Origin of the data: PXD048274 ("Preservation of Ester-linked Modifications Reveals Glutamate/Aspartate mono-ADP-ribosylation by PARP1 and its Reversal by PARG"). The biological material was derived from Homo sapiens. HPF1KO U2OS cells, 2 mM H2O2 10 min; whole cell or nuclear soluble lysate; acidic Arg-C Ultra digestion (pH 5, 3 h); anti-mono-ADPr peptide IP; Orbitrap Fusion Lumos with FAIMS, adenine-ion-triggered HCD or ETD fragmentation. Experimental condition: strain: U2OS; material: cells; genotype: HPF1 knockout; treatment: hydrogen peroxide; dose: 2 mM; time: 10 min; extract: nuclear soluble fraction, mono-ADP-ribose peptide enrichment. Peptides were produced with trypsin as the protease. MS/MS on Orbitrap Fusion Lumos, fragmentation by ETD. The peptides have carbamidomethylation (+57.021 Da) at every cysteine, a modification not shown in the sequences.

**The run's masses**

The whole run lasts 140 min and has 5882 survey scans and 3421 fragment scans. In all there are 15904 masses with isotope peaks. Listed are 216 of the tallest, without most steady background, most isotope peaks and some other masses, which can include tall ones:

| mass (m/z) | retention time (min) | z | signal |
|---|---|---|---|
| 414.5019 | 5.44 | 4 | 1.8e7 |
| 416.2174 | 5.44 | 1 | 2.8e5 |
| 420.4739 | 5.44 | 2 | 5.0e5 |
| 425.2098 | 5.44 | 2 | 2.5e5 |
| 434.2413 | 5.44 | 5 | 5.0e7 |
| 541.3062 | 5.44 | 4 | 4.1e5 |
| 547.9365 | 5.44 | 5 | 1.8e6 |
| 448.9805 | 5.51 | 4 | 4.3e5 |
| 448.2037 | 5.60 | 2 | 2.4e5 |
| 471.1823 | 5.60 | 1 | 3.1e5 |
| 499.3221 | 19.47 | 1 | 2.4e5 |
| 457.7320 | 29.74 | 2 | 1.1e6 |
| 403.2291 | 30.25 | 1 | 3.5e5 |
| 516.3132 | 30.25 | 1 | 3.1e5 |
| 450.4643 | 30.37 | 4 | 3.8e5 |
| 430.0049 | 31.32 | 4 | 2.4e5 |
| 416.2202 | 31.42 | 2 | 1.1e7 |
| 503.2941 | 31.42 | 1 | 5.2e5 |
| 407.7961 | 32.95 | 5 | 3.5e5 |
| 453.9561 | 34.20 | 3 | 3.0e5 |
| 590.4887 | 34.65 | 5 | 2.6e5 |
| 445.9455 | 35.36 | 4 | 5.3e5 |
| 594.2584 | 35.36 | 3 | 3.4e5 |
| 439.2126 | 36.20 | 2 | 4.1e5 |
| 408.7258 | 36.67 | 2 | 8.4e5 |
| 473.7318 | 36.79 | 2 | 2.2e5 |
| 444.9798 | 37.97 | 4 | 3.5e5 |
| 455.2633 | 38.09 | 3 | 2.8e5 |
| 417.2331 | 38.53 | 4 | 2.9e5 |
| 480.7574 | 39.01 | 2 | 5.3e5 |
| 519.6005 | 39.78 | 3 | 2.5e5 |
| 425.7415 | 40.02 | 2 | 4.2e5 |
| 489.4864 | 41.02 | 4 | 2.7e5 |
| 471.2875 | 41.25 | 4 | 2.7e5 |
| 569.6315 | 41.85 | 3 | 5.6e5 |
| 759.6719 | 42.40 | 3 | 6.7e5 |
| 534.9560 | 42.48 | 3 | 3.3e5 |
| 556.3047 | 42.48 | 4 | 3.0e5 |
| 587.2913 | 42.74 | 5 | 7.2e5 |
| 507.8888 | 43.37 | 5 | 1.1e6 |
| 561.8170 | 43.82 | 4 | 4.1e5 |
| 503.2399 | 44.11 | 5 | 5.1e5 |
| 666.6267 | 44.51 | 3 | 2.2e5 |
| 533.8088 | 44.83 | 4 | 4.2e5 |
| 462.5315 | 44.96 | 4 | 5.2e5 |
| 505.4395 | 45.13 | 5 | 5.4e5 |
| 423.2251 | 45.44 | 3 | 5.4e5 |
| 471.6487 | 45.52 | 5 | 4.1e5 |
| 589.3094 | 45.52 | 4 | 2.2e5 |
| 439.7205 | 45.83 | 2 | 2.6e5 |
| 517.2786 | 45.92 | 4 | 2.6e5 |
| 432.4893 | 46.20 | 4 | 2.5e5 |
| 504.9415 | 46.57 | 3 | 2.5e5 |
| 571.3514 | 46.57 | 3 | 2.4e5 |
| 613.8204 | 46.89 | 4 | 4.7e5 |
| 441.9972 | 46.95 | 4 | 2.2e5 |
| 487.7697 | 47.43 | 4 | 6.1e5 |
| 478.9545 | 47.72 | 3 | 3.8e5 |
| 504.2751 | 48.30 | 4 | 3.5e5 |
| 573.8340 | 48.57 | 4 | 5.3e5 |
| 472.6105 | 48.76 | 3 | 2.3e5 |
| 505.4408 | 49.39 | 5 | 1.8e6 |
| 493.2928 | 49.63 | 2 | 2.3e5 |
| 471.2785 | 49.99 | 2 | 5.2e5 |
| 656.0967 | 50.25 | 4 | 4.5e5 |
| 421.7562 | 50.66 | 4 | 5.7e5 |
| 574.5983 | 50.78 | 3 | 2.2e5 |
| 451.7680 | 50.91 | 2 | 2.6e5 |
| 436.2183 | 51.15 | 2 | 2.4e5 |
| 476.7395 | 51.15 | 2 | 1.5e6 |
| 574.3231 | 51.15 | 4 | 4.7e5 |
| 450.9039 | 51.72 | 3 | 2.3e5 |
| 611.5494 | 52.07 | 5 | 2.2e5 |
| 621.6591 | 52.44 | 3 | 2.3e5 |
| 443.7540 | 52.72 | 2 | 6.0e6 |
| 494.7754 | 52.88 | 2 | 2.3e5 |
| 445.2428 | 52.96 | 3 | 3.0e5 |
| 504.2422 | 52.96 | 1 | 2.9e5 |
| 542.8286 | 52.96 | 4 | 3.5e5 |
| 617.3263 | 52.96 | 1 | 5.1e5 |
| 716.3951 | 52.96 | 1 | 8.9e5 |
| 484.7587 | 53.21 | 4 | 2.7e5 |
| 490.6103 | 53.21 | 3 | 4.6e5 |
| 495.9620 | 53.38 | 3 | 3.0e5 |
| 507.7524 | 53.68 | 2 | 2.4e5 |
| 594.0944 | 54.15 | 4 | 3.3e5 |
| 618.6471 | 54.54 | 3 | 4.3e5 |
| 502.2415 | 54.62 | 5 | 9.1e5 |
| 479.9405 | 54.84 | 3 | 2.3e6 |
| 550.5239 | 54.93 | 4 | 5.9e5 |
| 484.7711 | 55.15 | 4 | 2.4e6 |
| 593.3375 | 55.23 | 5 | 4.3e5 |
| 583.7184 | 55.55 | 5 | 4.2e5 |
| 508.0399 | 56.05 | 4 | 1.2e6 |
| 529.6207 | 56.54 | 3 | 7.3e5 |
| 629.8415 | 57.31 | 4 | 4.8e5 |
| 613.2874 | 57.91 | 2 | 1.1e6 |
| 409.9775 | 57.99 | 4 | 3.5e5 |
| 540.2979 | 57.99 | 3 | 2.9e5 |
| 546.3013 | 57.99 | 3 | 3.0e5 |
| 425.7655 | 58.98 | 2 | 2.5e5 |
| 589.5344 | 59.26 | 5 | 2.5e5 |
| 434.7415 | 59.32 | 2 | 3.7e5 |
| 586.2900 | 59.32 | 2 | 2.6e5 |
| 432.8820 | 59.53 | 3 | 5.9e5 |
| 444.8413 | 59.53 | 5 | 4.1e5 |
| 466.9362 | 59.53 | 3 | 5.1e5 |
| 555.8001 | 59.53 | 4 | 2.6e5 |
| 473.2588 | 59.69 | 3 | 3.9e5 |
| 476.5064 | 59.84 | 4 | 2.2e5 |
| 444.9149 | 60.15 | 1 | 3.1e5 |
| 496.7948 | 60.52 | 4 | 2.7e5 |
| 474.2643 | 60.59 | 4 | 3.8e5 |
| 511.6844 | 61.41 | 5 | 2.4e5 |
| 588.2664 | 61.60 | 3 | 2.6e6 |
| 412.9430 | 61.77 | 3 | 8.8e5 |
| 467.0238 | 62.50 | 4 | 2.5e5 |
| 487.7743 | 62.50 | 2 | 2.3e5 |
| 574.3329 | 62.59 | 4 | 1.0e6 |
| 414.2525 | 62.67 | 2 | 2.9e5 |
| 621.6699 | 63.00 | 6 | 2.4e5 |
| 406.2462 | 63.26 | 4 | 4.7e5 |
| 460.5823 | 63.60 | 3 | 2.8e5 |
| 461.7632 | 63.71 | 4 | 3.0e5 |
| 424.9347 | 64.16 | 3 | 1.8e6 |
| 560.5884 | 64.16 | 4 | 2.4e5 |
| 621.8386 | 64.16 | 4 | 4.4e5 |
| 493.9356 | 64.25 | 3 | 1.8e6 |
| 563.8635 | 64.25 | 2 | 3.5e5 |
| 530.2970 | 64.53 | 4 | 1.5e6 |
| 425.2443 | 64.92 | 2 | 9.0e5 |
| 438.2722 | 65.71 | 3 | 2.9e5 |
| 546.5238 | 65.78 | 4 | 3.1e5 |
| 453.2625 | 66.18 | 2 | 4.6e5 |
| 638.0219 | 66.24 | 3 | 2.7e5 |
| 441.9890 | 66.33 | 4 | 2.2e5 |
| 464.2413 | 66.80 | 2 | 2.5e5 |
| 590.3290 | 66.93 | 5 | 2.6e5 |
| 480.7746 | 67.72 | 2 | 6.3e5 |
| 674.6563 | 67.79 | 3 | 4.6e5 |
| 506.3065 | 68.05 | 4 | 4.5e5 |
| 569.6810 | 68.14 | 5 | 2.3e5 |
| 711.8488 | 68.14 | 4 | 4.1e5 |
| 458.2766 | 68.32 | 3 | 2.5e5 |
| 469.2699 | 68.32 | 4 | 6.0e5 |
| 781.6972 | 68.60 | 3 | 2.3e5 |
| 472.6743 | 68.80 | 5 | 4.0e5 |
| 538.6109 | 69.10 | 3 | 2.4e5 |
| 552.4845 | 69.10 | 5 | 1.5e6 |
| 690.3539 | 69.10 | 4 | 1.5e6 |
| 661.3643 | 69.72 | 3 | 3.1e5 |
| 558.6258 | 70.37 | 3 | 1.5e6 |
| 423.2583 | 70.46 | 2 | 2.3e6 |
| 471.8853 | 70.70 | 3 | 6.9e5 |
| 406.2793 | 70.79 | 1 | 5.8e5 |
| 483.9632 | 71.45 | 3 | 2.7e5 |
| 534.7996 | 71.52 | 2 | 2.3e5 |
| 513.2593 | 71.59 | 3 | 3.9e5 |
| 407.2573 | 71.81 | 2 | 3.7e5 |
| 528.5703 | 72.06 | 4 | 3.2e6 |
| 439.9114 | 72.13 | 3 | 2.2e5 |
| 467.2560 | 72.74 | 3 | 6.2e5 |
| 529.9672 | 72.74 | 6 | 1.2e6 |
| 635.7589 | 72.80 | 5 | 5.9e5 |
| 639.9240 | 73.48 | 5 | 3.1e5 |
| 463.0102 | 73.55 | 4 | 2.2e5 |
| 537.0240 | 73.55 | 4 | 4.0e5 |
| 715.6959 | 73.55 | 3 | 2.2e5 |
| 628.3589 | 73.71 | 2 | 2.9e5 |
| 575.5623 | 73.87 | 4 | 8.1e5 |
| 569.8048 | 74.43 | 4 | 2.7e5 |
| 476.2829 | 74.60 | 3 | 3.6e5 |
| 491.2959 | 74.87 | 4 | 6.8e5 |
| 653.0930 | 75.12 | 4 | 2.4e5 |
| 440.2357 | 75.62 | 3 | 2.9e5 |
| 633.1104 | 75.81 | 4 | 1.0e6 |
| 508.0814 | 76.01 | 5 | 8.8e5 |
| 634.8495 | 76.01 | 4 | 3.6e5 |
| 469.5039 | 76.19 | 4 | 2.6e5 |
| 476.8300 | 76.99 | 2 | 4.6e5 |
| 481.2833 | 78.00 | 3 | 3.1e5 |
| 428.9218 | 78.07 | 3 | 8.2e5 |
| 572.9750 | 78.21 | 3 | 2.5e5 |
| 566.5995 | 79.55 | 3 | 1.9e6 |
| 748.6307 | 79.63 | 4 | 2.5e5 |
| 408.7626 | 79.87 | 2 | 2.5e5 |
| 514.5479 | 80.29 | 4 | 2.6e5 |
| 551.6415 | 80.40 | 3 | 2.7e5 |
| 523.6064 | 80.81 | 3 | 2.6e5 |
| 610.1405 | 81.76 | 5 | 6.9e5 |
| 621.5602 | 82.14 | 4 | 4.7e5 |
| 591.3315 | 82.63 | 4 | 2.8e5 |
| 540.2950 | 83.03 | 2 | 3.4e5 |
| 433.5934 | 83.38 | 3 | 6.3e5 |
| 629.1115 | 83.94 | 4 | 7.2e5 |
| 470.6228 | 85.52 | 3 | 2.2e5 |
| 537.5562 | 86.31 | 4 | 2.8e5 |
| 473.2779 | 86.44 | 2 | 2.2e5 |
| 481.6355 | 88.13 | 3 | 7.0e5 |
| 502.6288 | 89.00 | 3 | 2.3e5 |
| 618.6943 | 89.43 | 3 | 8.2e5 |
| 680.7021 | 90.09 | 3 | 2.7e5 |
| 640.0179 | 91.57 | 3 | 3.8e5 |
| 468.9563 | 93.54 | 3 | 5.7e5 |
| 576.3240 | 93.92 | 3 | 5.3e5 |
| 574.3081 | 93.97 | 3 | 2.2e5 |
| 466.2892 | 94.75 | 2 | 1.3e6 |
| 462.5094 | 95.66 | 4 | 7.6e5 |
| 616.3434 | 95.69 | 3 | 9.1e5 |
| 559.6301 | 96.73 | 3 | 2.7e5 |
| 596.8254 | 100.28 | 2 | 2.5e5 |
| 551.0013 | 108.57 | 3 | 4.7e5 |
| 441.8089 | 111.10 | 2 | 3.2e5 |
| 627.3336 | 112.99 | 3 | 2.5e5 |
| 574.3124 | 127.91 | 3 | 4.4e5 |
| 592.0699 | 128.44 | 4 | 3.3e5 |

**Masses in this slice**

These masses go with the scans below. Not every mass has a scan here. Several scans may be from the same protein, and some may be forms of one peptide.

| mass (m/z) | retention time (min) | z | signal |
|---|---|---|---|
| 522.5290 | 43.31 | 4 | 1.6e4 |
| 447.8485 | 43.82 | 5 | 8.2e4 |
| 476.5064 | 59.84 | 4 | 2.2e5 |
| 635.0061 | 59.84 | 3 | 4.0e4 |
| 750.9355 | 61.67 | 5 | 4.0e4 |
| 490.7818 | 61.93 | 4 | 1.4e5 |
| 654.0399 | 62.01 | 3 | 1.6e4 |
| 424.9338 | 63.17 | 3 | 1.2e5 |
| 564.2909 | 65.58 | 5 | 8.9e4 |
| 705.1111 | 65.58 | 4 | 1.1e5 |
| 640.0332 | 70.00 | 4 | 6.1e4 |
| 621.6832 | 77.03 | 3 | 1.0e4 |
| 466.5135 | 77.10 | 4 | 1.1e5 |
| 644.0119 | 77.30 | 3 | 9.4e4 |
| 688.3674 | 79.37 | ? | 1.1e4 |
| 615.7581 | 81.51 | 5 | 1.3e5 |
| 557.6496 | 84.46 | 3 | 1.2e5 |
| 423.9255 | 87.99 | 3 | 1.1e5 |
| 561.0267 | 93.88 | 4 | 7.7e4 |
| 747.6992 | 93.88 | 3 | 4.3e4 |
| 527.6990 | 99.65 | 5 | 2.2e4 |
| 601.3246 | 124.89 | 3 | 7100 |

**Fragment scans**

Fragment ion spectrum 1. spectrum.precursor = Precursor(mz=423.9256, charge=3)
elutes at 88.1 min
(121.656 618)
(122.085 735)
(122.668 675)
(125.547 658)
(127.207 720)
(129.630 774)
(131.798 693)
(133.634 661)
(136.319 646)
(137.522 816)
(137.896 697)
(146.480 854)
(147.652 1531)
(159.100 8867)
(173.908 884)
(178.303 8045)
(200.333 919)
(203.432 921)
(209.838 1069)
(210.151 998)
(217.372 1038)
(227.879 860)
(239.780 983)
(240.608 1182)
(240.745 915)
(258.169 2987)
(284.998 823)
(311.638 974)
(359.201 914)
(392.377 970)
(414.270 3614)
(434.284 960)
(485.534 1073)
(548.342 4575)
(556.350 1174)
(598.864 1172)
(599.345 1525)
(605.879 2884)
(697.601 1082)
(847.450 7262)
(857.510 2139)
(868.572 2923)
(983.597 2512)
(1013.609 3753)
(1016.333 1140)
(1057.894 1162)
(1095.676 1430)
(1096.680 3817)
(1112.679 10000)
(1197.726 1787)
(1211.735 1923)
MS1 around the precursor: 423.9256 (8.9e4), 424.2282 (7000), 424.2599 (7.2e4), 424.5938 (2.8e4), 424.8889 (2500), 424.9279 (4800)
Marked peaks:
159.100	z1
258.169	z2
414.270	z3
434.284	z7(2+)
1095.676	z9
548.342	z9(2+)
598.864	z10(2+)
857.510	c8
1013.609	c9
1112.679	c10
868.572	z7+1
983.597	z8+1
1096.680	z9+1
1197.726	z10+1
Sequences that fit: {"GTLDLQVIRVR": "near certain"}
From: Spindlin interactor and repressor of chromatin-binding protein (SPINDOC, Q9BUA3)

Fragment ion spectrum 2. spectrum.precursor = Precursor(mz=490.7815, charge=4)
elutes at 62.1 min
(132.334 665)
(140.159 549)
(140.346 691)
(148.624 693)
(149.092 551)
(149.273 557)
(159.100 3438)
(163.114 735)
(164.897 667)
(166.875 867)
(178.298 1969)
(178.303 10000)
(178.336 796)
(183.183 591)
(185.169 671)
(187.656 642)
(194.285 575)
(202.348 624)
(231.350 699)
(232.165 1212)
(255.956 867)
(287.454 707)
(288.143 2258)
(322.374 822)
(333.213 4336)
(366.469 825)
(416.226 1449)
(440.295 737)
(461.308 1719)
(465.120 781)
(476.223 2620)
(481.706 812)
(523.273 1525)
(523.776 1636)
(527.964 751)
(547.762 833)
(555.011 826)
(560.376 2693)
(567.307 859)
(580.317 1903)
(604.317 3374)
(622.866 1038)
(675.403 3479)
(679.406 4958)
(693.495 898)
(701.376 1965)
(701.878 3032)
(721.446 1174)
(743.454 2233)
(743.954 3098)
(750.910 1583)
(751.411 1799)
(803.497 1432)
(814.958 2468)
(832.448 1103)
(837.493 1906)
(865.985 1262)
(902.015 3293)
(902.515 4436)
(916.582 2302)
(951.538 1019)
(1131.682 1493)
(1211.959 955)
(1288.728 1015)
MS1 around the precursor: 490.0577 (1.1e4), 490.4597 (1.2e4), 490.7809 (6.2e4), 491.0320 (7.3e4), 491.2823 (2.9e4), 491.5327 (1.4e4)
Marked peaks:
159.100	z1
288.143	z2
476.223	z4
604.317	z5
416.226	z7(2+)
523.273	z9(2+)
701.376	z12(2+)
750.910	z13(2+)
814.958	z14(2+)
232.165	c2
333.213	c3
461.308	c4
560.376	c5
675.403	c6
803.497	c7
916.582	c8
622.866	c11(2+)
679.406	c12(2+)
743.454	c13(2+)
837.493	c15(2+)
902.015	c16(2+)
832.448	z7+1
523.776	z9(2+) 13C
701.878	z12(2+) 13C
743.954	c13(2+) 13C
751.411	z13(2+) 13C
902.515	c16(2+) 13C
Sequences that fit: {"LTTKVDKLDVNIKSTER": "near certain"}
From: Synaptosomal-associated protein 29 (SNAP29, O95721)

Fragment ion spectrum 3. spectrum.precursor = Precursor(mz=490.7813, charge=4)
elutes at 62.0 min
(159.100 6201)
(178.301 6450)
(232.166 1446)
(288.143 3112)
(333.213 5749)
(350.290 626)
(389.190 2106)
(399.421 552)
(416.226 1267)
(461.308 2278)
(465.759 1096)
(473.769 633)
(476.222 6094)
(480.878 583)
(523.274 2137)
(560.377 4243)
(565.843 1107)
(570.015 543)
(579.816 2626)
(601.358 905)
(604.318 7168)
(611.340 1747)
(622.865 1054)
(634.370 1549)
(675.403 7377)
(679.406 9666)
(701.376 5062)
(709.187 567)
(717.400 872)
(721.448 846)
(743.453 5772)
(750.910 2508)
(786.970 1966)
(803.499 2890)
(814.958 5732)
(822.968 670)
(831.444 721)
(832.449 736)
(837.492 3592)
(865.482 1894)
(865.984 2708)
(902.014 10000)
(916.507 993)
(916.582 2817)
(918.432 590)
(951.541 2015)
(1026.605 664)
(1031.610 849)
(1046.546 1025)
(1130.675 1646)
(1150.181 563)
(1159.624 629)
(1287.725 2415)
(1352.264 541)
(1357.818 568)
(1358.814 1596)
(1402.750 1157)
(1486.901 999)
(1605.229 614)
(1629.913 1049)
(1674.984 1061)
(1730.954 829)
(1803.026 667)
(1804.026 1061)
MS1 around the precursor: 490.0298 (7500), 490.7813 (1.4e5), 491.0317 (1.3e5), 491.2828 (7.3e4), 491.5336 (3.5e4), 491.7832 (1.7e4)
The same precursor as scan 2 and at about the same time. Shared peaks include that scan's z2, z4, z5, z7(2+), z9(2+), z12(2+), z13(2+) and z14(2+).
Marked peaks:
159.100	z1
288.143	z2
389.190	z3
476.222	z4
604.318	z5
717.400	z6
831.444	z7
416.226	z7(2+)
465.759	z8(2+)
523.274	z9(2+)
579.816	z10(2+)
701.376	z12(2+)
750.910	z13(2+)
814.958	z14(2+)
865.482	z15(2+)
232.166	c2
333.213	c3
461.308	c4
560.377	c5
675.403	c6
803.499	c7
916.582	c8
1031.610	c9
1130.675	c10
565.843	c10(2+)
622.865	c11(2+)
679.406	c12(2+)
743.453	c13(2+)
786.970	c14(2+)
837.492	c15(2+)
1803.026	c16
902.014	c16(2+)
832.449	z7+1
1046.546	z9+1
1159.624	z10+1
1287.725	z11+1
1402.750	z12+1
1629.913	z14+1
1730.954	z15+1
865.984	z15(2+) 13C
1804.026	c16 13C
Sequences that fit: {"LTTKVDKLDVNIKSTER": "near certain"}
From: Synaptosomal-associated protein 29 (SNAP29, O95721)

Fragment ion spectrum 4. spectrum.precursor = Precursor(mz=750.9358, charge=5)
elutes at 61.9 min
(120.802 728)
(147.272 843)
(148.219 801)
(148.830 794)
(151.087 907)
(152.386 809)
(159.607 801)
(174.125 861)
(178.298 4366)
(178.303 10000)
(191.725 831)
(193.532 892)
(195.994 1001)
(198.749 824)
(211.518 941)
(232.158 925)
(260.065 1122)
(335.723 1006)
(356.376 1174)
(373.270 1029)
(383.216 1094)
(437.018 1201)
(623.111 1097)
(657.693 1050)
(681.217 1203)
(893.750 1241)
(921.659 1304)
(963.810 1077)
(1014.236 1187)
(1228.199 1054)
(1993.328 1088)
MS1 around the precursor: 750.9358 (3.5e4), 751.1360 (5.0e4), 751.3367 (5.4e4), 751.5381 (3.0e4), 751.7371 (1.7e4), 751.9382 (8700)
Marked peaks: -
Sequences that fit: unassigned

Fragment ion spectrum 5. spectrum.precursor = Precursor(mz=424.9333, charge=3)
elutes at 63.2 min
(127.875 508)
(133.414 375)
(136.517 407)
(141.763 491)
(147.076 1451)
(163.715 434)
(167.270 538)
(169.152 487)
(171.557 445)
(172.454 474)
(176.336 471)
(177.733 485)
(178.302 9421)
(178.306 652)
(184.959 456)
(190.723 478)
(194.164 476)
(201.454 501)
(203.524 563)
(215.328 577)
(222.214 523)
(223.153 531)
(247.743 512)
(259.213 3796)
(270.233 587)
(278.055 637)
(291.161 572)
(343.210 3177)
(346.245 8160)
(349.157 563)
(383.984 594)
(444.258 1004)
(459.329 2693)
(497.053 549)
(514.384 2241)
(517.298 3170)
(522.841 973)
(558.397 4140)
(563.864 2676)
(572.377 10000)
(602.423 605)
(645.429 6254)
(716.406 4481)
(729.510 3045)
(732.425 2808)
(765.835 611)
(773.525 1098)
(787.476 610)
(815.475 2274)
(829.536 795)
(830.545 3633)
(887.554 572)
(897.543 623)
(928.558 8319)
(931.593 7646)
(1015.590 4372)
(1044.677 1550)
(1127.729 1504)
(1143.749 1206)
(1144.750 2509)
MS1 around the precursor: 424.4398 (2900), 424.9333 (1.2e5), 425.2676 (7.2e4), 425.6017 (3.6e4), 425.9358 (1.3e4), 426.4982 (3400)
Marked peaks: -
Sequences that fit: no confident match

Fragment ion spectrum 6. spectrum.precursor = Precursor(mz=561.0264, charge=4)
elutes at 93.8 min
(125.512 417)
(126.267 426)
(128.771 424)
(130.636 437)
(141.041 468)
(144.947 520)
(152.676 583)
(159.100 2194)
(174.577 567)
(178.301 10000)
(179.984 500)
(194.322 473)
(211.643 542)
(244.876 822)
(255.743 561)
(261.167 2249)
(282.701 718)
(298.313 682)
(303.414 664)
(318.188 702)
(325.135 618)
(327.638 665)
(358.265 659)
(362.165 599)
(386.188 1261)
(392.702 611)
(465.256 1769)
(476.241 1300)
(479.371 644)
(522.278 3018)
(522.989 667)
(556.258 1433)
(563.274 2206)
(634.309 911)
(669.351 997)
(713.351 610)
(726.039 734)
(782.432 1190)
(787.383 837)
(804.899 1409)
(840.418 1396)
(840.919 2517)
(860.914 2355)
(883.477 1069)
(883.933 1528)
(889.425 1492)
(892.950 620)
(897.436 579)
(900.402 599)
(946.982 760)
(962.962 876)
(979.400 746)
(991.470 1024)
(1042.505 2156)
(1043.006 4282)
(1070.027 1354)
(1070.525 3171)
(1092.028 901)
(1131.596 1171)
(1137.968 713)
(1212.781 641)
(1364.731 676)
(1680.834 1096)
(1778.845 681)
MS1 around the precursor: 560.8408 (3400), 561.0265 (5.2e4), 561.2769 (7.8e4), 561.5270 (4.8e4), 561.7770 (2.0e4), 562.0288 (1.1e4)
Marked peaks:
159.100	z1
476.241	z4
563.274	z5
634.309	z6
386.188	z7(2+)
556.258	z10(2+)
787.383	z14(2+)
860.914	z15(2+)
889.425	z16(2+)
962.962	z17(2+)
991.470	z18(2+)
713.351	z19(3+)
261.167	c2
318.188	c3
465.256	c4
522.278	c5
669.351	c6
782.432	c7
883.477	c8
1131.596	c10
804.899	c14(2+)
840.418	c15(2+)
883.933	c16(2+)
1042.505	c19(2+)
1778.845	z16+1
840.919	c15(2+) 13C
1043.006	c19(2+) 13C
Sequences that fit: {"SRGFGFITFTNPEHASVAM(ox)R": "near certain"}
From: RNA-binding protein 3 (RBM3, P98179)

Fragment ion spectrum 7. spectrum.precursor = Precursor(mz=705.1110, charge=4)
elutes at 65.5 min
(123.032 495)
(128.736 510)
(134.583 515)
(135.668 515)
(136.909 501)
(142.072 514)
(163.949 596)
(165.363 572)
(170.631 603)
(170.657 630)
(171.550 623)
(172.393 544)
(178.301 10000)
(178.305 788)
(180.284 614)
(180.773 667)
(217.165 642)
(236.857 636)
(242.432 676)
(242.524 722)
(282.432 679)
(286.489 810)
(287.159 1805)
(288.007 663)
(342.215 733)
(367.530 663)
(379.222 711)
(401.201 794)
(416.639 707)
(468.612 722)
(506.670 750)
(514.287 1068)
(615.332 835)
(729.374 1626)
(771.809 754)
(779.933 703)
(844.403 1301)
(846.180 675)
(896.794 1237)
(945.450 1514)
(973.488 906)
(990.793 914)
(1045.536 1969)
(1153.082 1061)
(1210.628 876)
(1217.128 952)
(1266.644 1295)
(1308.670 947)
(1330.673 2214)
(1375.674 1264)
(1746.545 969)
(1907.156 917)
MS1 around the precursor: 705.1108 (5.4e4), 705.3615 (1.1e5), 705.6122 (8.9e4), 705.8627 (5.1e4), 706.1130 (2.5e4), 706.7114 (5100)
Marked peaks:
287.159	z2
401.201	z3
514.287	z4
615.332	z5
729.374	z6
844.403	z7
945.450	z8
1375.674	c11
1045.536	c17(2+)
1153.082	c19(2+)
1266.644	c21(2+)
1330.673	c22(2+)
Sequences that fit: {"NQPIYIQYSNHKELKTDNTLNQR": "very likely"}
From: Polypyrimidine tract-binding protein 2 (PTBP2, Q9UKA9)

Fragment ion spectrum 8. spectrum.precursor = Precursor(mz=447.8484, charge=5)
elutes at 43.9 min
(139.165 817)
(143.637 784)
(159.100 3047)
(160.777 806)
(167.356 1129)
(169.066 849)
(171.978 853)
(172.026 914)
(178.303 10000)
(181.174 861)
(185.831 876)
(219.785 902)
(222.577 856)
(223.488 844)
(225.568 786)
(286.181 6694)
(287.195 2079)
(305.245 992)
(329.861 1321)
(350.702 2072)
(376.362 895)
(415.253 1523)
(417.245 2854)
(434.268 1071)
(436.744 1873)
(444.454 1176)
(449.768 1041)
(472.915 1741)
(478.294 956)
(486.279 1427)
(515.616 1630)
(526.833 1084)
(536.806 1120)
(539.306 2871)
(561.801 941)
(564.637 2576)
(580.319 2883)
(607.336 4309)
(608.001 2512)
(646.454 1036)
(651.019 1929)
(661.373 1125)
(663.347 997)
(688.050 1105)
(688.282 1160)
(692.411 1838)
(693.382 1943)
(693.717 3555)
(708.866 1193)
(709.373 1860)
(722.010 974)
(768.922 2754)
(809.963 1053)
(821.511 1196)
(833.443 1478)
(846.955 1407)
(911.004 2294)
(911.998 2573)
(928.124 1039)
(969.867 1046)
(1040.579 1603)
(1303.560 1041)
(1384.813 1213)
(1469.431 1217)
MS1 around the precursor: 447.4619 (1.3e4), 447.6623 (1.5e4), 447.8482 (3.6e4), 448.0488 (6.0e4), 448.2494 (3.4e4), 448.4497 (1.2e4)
Marked peaks: -
Sequences that fit: none found

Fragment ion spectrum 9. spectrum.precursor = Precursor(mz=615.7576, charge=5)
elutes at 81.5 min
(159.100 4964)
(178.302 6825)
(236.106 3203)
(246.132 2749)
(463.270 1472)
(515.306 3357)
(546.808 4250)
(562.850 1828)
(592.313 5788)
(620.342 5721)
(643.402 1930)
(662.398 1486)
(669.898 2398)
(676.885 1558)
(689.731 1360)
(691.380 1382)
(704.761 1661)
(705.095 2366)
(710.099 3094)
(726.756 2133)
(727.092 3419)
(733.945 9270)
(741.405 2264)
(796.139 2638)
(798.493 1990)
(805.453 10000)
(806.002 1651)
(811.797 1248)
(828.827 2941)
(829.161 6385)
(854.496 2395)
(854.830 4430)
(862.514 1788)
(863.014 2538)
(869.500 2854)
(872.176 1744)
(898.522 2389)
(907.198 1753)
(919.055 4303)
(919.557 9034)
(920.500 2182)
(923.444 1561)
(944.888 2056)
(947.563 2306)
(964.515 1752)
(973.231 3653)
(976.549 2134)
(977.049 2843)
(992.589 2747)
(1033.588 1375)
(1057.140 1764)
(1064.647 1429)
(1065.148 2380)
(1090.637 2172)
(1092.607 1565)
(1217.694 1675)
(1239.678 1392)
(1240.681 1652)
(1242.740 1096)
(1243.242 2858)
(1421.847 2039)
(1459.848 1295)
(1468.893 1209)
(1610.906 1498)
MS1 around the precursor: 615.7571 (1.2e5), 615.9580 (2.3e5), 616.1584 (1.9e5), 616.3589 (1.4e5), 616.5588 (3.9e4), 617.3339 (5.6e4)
Marked peaks: -
Sequences that fit: unidentified

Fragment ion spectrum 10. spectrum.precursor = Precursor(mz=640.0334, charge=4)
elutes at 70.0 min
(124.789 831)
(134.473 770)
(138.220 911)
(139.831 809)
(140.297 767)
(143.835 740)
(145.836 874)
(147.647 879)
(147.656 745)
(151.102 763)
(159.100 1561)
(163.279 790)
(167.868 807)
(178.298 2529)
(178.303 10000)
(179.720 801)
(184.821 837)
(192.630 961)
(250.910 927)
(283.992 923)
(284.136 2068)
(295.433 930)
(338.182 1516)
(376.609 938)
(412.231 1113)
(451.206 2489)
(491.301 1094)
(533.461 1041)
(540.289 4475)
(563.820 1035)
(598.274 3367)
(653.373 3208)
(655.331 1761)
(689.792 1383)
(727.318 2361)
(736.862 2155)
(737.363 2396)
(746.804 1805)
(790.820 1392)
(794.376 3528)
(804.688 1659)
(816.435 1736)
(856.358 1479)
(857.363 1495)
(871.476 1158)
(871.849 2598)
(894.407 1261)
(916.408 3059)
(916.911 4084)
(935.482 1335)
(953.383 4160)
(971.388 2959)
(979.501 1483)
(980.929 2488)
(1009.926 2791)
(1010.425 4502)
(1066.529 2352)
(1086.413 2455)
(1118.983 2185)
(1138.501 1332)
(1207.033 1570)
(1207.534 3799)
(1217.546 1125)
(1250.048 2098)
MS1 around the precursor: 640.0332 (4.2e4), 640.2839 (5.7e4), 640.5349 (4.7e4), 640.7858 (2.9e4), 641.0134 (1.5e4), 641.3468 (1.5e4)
Marked peaks:
338.182	y2
159.100	z1
451.206	z3
598.274	z4
727.318	z5
856.358	z6
971.388	z7
1086.413	z8
746.804	z11(2+)
871.849	z13(2+)
953.383	z14(2+)
1009.926	z15(2+)
804.688	z18(3+)
284.136	c2
412.231	c3
540.289	c4
653.373	c5
816.435	c6
979.501	c7
1066.529	c8
655.331	c10(2+)
736.862	c11(2+)
794.376	c12(2+)
916.408	c14(2+)
980.929	c15(2+)
1118.983	c17(2+)
857.363	z6+1
737.363	c11(2+) 13C
916.911	c14(2+) 13C
1010.425	z15(2+) 13C
Sequences that fit: {"(ac)-SHKQIYYSDKYDDEEFEYR": "near certain"}
From: Cyclin-dependent kinases regulatory subunit 1 (CKS1B, P61024)

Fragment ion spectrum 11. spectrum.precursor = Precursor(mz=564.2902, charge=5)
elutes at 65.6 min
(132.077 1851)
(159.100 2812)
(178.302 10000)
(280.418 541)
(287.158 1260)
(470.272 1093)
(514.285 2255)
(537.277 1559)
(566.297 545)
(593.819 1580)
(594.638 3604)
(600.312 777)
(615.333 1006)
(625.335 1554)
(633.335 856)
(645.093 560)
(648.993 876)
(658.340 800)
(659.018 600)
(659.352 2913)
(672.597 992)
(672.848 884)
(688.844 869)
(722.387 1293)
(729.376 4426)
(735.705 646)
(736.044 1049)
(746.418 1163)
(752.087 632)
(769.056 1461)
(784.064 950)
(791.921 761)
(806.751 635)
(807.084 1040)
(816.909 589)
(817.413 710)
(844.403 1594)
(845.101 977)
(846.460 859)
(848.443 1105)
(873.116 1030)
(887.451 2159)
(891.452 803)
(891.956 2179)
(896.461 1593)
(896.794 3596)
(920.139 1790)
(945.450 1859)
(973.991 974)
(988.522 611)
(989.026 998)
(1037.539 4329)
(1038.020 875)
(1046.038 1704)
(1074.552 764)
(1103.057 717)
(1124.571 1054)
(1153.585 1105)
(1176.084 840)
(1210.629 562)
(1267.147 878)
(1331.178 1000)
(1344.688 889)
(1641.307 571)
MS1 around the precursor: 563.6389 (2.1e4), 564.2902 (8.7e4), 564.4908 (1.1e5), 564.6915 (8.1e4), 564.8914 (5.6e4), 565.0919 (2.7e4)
The same neutral mass as scan 7, in a different charge state and at about the same time. The peaks in common include scan 7's z2, z4, z5, z6, z7 and z8.
Marked peaks:
159.100	z1
287.158	z2
514.285	z4
615.333	z5
729.376	z6
844.403	z7
945.450	z8
537.277	z9(2+)
593.819	z10(2+)
658.340	z11(2+)
722.387	z12(2+)
891.452	z15(2+)
594.638	z15(3+)
648.993	z16(3+)
896.461	z22(3+)
132.077	c1
470.272	c4
633.335	c5
746.418	c6
1037.539	c8
1124.571	c9
816.909	c13(2+)
625.335	c15(3+)
659.018	c16(3+)
769.056	c19(3+)
806.751	c20(3+)
887.451	c22(3+)
1074.552	z9+1
807.084	c20(3+) 13C
817.413	c13(2+) 13C
896.794	z22(3+) 13C
Sequences that fit: {"NQPIYIQYSNHKELKTDNTLNQR": "near certain"}
From: Polypyrimidine tract-binding protein 2 (PTBP2, Q9UKA9)

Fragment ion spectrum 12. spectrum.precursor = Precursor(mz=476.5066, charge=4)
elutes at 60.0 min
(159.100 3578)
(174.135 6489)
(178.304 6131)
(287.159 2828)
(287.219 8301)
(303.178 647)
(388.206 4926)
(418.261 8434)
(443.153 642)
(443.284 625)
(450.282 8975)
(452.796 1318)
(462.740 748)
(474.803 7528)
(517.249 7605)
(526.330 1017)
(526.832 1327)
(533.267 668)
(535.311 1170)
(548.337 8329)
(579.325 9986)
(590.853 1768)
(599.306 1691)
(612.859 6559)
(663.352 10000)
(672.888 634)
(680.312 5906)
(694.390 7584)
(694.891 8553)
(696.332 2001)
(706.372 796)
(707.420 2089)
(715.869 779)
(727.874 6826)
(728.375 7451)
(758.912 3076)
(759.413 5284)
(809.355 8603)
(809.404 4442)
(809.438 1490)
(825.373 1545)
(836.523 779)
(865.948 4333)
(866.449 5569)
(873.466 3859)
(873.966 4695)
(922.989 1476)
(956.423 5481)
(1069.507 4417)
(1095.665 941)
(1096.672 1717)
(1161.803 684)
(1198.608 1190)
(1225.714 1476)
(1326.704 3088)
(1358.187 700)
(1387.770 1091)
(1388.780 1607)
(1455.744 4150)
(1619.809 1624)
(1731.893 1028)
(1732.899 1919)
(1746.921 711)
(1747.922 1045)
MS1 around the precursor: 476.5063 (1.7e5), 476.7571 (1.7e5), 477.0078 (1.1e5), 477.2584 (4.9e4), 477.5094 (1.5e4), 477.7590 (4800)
Marked peaks:
303.178	y2
533.267	y4
696.332	y5
825.373	y6
159.100	z1
287.159	z2
388.206	z3
517.249	z4
680.312	z5
809.355	z6
956.423	z7
1069.507	z8
599.306	z9(2+)
663.352	z10(2+)
727.874	z11(2+)
809.404	z12(2+)
865.948	z13(2+)
174.135	c1
287.219	c2
450.282	c3
579.325	c4
707.420	c5
418.261	c6(2+)
474.803	c7(2+)
1095.665	c8
548.337	c8(2+)
612.859	c9(2+)
1387.770	c10
694.390	c10(2+)
758.912	c11(2+)
809.438	c12(2+)
873.466	c13(2+)
1198.608	z9+1
1326.704	z10+1
1455.744	z11+1
1731.893	z13+1
694.891	c10(2+) 13C
728.375	z11(2+) 13C
759.413	c11(2+) 13C
866.449	z13(2+) 13C
873.966	c13(2+) 13C
1388.780	c10 13C
1732.899	z13+1 13C
Sequences that fit: {"RLYEKKIFEYETQR": "near certain"}
From: Emerin (EMD, P50402)

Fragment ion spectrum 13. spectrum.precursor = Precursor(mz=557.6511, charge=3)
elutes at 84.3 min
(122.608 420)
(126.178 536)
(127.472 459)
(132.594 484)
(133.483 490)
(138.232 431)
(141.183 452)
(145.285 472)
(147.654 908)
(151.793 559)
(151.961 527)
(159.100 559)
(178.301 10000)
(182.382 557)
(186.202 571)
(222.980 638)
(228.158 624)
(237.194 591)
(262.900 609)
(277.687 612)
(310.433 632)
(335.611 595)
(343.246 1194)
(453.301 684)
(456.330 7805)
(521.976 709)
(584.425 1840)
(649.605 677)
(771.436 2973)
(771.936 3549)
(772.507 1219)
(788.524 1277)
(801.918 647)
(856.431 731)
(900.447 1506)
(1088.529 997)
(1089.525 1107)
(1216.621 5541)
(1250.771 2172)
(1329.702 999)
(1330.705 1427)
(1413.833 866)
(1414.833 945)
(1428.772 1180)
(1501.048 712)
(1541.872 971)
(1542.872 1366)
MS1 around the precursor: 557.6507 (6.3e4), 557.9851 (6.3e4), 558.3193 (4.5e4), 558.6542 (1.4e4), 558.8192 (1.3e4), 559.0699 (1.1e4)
Marked peaks:
788.524	y7
343.246	z3
456.330	z4
584.425	z5
772.507	z7
900.447	c7
1088.529	c9
1216.621	c10
1329.702	c11
1428.772	c12
771.436	c13(2+)
1250.771	z11+1
1413.833	z12+1
1542.872	z13+1
771.936	c13(2+) 13C
1089.525	c9 13C
1330.705	c11 13C
1414.833	z12+1 13C
Sequences that fit: {"(ac)-AEYSYVKSTKLVLK": "very likely"}
From: Protein FRG1 (FRG1, Q14331)

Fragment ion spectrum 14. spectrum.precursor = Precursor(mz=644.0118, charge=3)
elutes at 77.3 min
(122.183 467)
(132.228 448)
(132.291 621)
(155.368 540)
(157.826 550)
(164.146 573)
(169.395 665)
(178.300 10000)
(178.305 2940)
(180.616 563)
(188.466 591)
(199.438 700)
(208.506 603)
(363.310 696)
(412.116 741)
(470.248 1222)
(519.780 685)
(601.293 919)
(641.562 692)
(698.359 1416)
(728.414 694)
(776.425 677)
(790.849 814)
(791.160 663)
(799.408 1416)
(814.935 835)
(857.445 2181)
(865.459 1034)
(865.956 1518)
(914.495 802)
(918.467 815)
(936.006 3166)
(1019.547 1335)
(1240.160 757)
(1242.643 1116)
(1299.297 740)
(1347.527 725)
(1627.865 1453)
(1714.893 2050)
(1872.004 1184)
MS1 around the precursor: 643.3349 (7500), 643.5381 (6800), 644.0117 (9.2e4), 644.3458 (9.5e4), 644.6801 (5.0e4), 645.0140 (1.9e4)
Marked peaks:
601.293	y5
470.248	z4
698.359	z6
799.408	z7
1242.643	z12
857.445	z16(2+)
776.425	c7
1019.547	c10
1627.865	z15+1
1714.893	z16+1
Sequences that fit: {"SISQQKSGVSITIDDPVR": "very likely"}
From: Apoptotic chromatin condensation inducer in the nucleus (ACIN1, Q9UKV3)

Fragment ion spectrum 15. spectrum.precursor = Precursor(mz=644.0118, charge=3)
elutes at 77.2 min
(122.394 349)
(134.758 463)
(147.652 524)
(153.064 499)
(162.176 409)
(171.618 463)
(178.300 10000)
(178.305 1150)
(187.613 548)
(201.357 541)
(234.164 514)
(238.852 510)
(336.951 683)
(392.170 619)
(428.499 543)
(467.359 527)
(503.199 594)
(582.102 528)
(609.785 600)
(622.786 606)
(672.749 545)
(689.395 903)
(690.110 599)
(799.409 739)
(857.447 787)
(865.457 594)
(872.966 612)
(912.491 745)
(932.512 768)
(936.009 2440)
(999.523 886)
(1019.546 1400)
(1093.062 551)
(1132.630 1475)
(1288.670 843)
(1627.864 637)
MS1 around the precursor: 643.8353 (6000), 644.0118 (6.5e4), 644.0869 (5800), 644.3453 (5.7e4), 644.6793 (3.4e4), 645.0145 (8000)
Same precursor as scan 14 and at about the same time. Shared peaks include that scan's c10, z7 and z16(2+).
Marked peaks:
799.409	z7
912.491	z8
999.523	z9
857.447	z16(2+)
689.395	c6
932.512	c9
1019.546	c10
1132.630	c11
1627.864	z15+1
Sequences that fit: {"SISQQKSGVSITIDDPVR": "very likely"}
From: Apoptotic chromatin condensation inducer in the nucleus (ACIN1, Q9UKV3)

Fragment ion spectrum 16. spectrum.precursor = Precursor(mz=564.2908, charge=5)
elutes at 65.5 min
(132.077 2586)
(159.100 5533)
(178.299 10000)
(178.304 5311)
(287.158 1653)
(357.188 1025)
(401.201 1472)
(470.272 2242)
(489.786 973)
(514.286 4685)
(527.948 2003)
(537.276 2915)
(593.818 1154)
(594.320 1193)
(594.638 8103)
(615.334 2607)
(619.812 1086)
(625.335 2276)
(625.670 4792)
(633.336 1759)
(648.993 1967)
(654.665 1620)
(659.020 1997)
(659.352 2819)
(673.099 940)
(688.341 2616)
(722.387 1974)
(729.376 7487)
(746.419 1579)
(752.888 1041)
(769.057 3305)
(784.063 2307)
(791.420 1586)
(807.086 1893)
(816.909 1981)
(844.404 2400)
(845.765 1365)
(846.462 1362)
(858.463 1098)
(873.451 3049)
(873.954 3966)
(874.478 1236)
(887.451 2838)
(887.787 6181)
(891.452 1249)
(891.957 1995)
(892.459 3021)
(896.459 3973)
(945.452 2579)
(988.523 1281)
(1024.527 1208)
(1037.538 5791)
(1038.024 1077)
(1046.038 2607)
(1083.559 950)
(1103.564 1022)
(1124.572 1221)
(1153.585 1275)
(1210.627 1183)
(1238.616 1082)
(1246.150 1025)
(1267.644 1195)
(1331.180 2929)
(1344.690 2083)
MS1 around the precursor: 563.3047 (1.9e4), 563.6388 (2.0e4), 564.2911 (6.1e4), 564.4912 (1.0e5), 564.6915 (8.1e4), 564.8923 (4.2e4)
Same neutral mass as scan 7, in a different charge state and at about the same time. The peaks in common include scan 7's z2, z3, z4, z5, z6, z7 and z8.
Marked peaks:
159.100	z1
287.158	z2
401.201	z3
514.286	z4
615.334	z5
729.376	z6
844.404	z7
945.452	z8
537.276	z9(2+)
593.818	z10(2+)
722.387	z12(2+)
891.452	z15(2+)
594.638	z15(3+)
648.993	z16(3+)
896.459	z22(3+)
132.077	c1
357.188	c3
470.272	c4
633.336	c5
746.419	c6
874.478	c7
1037.538	c8
1124.572	c9
1238.616	c10
688.341	c11(2+)
816.909	c13(2+)
873.451	c14(2+)
625.335	c15(3+)
659.020	c16(3+)
769.057	c19(3+)
887.451	c22(3+)
594.320	z10(2+) 13C
625.670	c15(3+) 13C
659.352	c16(3+) 13C
873.954	c14(2+) 13C
887.787	c22(3+) 13C
891.957	z15(2+) 13C
892.459	z15(2+) 13C2
Sequences that fit: {"NQPIYIQYSNHKELKTDNTLNQR": "near certain"}
From: Polypyrimidine tract-binding protein 2 (PTBP2, Q9UKA9)

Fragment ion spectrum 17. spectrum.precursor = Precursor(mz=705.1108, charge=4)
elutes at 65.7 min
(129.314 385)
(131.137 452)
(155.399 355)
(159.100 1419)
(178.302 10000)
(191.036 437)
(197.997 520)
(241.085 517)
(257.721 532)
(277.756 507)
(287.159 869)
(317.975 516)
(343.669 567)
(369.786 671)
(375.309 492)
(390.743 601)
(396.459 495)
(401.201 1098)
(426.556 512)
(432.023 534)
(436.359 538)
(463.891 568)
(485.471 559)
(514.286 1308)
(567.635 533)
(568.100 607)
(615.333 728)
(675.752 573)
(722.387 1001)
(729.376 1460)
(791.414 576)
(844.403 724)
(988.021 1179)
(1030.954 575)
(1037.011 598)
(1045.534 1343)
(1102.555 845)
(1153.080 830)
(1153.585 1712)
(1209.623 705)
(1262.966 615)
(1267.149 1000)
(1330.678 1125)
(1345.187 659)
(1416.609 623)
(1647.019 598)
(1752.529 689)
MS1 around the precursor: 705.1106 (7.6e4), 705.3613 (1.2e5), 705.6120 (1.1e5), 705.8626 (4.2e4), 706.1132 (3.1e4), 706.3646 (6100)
The same neutral mass as scan 11, in a different charge state and at about the same time. Recurring here: scan 11's z1, z2, z4, z5, z6, z7 and z12(2+).
Marked peaks:
159.100	z1
287.159	z2
401.201	z3
514.286	z4
615.333	z5
729.376	z6
844.403	z7
722.387	z12(2+)
1037.011	z17(2+)
988.021	c16(2+)
1045.534	c17(2+)
1102.555	c18(2+)
1153.080	c19(2+)
1209.623	c20(2+)
1330.678	c22(2+)
1153.585	c19(2+) 13C
Sequences that fit: {"NQPIYIQYSNHKELKTDNTLNQR": "very likely"}
From: Polypyrimidine tract-binding protein 2 (PTBP2, Q9UKA9)

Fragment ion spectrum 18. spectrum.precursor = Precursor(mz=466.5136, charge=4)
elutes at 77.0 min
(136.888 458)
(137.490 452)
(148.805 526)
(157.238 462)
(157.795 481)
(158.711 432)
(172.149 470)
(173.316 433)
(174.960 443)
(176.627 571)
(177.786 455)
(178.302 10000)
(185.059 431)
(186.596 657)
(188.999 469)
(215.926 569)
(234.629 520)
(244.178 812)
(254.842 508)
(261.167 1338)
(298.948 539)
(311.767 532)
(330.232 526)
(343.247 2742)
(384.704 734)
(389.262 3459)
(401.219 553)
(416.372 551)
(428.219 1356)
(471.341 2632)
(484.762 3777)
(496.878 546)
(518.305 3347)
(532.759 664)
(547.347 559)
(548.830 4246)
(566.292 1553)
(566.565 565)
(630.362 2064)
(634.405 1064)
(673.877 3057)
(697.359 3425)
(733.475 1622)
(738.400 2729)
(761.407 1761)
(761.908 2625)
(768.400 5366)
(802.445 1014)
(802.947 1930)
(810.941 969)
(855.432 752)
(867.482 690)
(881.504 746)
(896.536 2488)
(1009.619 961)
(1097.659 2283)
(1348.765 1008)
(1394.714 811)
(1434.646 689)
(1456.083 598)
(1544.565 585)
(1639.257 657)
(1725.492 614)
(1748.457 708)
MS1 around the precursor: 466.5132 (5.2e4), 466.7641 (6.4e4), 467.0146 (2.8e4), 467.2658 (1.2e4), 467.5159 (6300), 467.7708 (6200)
Marked peaks:
244.178	z2
343.247	z3
471.341	z4
634.405	z5
733.475	z6
896.536	z7
1009.619	z8
548.830	z9(2+)
630.362	z10(2+)
673.877	z11(2+)
738.400	z12(2+)
802.445	z13(2+)
261.167	c2
389.262	c3
518.305	c4
768.400	c6
384.704	c6(2+)
855.432	c7
428.219	c7(2+)
484.762	c8(2+)
566.292	c9(2+)
697.359	c11(2+)
761.407	c12(2+)
810.941	c13(2+)
867.482	c14(2+)
1097.659	z9+1
761.908	c12(2+) 13C
802.947	z13(2+) 13C
Sequences that fit: {"SRKESYSIYVYKVLK": "near certain"}
From: Histone H2B type 1-J (H2BC11, P06899) (or a close relative)

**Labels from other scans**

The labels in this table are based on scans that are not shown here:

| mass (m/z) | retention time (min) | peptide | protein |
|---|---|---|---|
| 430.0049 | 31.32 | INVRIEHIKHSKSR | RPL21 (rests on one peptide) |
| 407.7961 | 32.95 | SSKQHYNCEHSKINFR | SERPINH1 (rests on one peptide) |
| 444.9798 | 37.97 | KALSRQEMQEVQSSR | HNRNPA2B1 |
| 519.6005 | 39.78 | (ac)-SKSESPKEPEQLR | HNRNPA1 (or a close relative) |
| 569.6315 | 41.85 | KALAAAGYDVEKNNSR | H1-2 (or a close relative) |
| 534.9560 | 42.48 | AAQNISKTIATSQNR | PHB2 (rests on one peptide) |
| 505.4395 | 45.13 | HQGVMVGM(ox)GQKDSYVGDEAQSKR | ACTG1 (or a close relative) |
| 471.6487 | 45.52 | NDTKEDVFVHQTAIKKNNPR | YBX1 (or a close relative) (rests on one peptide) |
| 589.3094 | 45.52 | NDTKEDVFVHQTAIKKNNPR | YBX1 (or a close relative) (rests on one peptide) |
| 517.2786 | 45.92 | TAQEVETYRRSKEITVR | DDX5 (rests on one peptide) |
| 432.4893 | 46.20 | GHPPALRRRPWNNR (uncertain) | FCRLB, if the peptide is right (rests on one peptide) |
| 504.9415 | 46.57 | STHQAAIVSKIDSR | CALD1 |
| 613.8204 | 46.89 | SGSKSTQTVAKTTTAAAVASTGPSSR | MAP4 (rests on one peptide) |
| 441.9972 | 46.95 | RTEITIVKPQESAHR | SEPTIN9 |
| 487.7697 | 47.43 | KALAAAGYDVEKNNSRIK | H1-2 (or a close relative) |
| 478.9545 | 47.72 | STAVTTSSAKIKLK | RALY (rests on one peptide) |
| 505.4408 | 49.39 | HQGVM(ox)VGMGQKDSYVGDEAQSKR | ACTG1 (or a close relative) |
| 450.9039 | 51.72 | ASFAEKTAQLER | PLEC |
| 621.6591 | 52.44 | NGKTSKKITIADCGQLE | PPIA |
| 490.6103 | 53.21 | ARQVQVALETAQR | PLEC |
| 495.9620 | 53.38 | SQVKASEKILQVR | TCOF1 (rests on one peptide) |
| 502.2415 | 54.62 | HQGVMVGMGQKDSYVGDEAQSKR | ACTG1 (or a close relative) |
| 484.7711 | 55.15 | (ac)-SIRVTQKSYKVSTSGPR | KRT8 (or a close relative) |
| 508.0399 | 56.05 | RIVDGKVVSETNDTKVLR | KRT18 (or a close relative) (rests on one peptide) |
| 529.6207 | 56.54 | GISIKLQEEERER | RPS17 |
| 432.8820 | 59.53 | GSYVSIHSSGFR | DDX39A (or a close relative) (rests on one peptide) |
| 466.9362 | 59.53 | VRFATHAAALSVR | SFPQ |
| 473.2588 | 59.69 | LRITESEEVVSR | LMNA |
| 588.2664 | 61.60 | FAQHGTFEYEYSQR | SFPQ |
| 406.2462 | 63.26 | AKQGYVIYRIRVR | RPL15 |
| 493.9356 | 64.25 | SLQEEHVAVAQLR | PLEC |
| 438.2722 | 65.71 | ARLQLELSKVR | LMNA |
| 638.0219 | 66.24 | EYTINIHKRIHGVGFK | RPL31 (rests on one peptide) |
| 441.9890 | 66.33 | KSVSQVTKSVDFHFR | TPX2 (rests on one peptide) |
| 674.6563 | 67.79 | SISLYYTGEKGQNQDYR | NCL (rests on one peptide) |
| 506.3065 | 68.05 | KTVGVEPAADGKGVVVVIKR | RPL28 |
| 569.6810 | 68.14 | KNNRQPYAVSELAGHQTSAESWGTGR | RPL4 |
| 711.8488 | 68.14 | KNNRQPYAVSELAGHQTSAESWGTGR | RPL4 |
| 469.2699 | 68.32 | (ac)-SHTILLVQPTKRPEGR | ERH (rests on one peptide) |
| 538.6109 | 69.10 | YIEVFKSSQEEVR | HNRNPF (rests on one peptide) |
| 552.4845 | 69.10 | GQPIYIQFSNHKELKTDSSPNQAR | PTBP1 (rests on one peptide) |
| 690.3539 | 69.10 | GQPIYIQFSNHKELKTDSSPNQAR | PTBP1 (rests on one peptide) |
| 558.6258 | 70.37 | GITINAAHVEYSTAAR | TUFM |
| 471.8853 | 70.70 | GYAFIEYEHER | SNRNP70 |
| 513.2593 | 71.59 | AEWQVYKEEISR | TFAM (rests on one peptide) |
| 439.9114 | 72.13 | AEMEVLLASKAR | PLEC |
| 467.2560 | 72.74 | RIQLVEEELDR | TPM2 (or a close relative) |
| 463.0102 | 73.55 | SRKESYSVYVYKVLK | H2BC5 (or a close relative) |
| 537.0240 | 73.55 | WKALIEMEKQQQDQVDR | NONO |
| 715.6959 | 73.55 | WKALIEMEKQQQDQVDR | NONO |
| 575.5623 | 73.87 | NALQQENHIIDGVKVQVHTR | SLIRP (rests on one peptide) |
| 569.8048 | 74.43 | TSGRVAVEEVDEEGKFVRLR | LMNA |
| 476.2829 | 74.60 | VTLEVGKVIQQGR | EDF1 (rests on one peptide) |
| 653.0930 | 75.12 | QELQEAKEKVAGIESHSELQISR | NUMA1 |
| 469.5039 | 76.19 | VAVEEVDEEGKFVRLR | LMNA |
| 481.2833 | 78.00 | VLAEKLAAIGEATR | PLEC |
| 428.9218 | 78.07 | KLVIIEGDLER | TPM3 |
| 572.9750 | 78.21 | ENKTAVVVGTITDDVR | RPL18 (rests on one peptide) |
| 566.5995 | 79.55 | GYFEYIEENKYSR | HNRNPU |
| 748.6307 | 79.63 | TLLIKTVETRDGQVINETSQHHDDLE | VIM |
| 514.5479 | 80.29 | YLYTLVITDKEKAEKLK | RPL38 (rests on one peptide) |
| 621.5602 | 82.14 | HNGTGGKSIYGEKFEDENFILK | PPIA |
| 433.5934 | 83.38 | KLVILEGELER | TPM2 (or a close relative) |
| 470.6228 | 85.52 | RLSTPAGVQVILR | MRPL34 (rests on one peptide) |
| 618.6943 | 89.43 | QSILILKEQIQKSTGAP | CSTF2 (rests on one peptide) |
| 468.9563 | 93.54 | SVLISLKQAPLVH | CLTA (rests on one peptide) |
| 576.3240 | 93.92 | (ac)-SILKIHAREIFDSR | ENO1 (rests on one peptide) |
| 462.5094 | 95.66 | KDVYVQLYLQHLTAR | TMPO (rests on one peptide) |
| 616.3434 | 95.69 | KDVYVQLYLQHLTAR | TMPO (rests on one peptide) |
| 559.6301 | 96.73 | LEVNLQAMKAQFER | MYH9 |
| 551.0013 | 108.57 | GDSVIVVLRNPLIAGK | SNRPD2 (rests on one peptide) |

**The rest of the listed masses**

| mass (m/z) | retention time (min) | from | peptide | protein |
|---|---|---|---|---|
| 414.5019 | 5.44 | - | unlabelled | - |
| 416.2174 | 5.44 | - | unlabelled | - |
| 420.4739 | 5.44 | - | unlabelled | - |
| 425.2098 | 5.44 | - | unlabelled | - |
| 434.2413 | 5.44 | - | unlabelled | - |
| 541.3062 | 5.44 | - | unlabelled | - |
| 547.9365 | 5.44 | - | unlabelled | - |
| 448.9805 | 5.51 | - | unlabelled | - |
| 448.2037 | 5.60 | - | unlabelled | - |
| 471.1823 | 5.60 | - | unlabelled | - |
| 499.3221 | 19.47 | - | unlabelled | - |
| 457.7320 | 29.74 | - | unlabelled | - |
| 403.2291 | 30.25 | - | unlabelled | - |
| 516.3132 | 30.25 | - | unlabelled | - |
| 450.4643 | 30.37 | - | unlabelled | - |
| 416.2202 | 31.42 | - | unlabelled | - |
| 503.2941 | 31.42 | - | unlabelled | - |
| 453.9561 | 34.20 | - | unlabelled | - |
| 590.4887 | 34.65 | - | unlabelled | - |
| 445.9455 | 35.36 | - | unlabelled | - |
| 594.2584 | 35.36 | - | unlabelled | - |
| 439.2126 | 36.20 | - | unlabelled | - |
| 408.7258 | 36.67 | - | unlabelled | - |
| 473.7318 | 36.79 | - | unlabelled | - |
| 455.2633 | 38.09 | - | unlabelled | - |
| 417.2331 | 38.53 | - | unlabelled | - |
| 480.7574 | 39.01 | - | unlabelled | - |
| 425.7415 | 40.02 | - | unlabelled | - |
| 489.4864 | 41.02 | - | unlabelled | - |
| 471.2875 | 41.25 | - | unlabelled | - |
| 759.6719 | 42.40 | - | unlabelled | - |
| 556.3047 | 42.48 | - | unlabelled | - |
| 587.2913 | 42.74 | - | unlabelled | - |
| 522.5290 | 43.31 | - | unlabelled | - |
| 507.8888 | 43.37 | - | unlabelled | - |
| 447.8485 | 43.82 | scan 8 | unlabelled | - |
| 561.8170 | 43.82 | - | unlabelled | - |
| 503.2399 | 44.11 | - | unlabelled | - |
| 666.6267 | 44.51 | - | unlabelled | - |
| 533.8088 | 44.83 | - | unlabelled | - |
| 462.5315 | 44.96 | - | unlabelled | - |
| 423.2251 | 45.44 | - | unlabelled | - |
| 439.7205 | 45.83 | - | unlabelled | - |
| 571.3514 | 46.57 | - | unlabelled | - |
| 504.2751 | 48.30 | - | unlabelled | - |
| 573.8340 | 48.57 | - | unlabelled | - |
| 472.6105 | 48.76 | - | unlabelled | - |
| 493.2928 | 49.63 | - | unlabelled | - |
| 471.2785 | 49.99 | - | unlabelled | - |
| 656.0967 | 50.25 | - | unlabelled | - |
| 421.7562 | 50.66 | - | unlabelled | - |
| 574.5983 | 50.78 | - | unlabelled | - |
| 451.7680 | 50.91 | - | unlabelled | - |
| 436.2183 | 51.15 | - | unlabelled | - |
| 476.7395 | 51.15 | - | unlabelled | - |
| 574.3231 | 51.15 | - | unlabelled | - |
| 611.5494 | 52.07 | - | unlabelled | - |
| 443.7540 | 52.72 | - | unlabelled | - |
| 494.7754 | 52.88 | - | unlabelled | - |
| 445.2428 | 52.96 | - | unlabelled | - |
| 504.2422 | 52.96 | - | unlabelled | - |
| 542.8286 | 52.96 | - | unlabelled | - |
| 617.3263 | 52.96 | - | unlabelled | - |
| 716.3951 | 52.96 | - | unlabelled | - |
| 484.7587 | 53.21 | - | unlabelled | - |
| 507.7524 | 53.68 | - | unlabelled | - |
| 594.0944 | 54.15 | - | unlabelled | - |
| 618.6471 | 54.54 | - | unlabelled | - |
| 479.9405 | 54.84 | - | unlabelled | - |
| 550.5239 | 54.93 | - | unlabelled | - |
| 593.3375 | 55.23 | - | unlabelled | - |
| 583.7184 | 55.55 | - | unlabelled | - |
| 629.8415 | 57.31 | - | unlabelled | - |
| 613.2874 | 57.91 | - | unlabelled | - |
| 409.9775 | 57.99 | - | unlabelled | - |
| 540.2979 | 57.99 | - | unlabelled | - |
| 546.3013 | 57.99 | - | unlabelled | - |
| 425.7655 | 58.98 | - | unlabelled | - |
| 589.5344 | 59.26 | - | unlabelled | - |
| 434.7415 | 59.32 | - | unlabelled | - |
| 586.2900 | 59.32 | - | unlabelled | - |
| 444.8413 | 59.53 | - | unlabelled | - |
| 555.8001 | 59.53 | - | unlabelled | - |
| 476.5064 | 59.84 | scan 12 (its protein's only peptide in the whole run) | RLYEKKIFEYETQR | EMD (rests on one peptide) |
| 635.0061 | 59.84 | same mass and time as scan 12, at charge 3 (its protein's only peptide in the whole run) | RLYEKKIFEYETQR | EMD (rests on one peptide) |
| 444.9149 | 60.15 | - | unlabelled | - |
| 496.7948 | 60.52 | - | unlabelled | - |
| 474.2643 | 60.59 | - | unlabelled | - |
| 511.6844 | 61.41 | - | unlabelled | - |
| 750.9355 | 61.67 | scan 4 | unlabelled | - |
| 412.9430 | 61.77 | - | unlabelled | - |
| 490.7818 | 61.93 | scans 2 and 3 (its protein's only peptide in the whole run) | LTTKVDKLDVNIKSTER | SNAP29 (rests on one peptide) |
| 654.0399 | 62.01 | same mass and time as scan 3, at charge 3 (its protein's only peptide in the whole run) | LTTKVDKLDVNIKSTER | SNAP29 (rests on one peptide) |
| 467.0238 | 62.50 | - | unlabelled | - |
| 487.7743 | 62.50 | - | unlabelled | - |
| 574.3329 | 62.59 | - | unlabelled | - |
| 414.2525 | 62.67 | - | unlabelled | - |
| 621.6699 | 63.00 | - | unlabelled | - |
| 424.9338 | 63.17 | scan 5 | unlabelled | - |
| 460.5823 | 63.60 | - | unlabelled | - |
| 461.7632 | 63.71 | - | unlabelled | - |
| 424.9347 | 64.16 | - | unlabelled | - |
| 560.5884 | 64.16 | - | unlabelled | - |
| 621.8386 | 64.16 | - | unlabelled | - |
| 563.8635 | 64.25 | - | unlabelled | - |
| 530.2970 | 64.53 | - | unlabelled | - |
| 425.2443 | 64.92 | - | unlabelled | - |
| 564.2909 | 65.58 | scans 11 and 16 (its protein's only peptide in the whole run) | NQPIYIQYSNHKELKTDNTLNQR | PTBP2 (rests on one peptide) |
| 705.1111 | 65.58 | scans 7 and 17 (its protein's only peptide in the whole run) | NQPIYIQYSNHKELKTDNTLNQR | PTBP2 (rests on one peptide) |
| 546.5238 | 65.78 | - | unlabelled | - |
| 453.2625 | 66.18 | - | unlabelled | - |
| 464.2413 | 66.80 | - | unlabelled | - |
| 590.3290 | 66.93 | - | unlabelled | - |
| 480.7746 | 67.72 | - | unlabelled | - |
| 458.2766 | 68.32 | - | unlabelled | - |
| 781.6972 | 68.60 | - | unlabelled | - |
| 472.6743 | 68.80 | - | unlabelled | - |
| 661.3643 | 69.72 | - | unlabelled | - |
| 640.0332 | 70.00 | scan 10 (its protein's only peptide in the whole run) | (ac)-SHKQIYYSDKYDDEEFEYR | CKS1B (rests on one peptide) |
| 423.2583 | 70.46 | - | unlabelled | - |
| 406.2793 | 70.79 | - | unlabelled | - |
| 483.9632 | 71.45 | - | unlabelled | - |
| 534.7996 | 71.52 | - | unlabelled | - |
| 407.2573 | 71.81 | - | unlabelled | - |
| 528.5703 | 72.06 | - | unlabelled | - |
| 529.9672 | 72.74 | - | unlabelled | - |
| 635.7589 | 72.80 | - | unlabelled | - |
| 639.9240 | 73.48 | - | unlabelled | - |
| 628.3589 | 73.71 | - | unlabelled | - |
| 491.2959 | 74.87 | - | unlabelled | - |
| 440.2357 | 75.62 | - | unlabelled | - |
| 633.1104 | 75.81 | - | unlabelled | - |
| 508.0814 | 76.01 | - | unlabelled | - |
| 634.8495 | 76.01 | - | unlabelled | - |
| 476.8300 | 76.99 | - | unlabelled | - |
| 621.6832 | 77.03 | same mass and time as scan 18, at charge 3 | SRKESYSIYVYKVLK | H2BC11 (or a close relative) |
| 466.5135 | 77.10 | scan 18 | SRKESYSIYVYKVLK | H2BC11 (or a close relative) |
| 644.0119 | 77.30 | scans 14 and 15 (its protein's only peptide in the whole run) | SISQQKSGVSITIDDPVR | ACIN1 (rests on one peptide) |
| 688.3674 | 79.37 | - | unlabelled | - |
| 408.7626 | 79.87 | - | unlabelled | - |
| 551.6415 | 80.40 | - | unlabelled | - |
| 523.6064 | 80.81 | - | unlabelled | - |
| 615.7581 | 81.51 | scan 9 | unlabelled | - |
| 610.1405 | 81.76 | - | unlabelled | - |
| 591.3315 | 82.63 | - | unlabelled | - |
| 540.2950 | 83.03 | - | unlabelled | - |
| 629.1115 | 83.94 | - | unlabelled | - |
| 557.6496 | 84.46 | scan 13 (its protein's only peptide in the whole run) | (ac)-AEYSYVKSTKLVLK | FRG1 (rests on one peptide) |
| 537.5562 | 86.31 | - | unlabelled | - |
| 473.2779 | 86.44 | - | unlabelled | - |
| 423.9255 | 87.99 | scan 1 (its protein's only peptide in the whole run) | GTLDLQVIRVR | SPINDOC (rests on one peptide) |
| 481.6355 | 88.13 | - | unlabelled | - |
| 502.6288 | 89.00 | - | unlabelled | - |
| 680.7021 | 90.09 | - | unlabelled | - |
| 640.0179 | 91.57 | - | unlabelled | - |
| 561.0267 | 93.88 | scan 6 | SRGFGFITFTNPEHASVAM(ox)R | RBM3 |
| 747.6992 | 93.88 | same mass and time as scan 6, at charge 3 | SRGFGFITFTNPEHASVAM(ox)R | RBM3 |
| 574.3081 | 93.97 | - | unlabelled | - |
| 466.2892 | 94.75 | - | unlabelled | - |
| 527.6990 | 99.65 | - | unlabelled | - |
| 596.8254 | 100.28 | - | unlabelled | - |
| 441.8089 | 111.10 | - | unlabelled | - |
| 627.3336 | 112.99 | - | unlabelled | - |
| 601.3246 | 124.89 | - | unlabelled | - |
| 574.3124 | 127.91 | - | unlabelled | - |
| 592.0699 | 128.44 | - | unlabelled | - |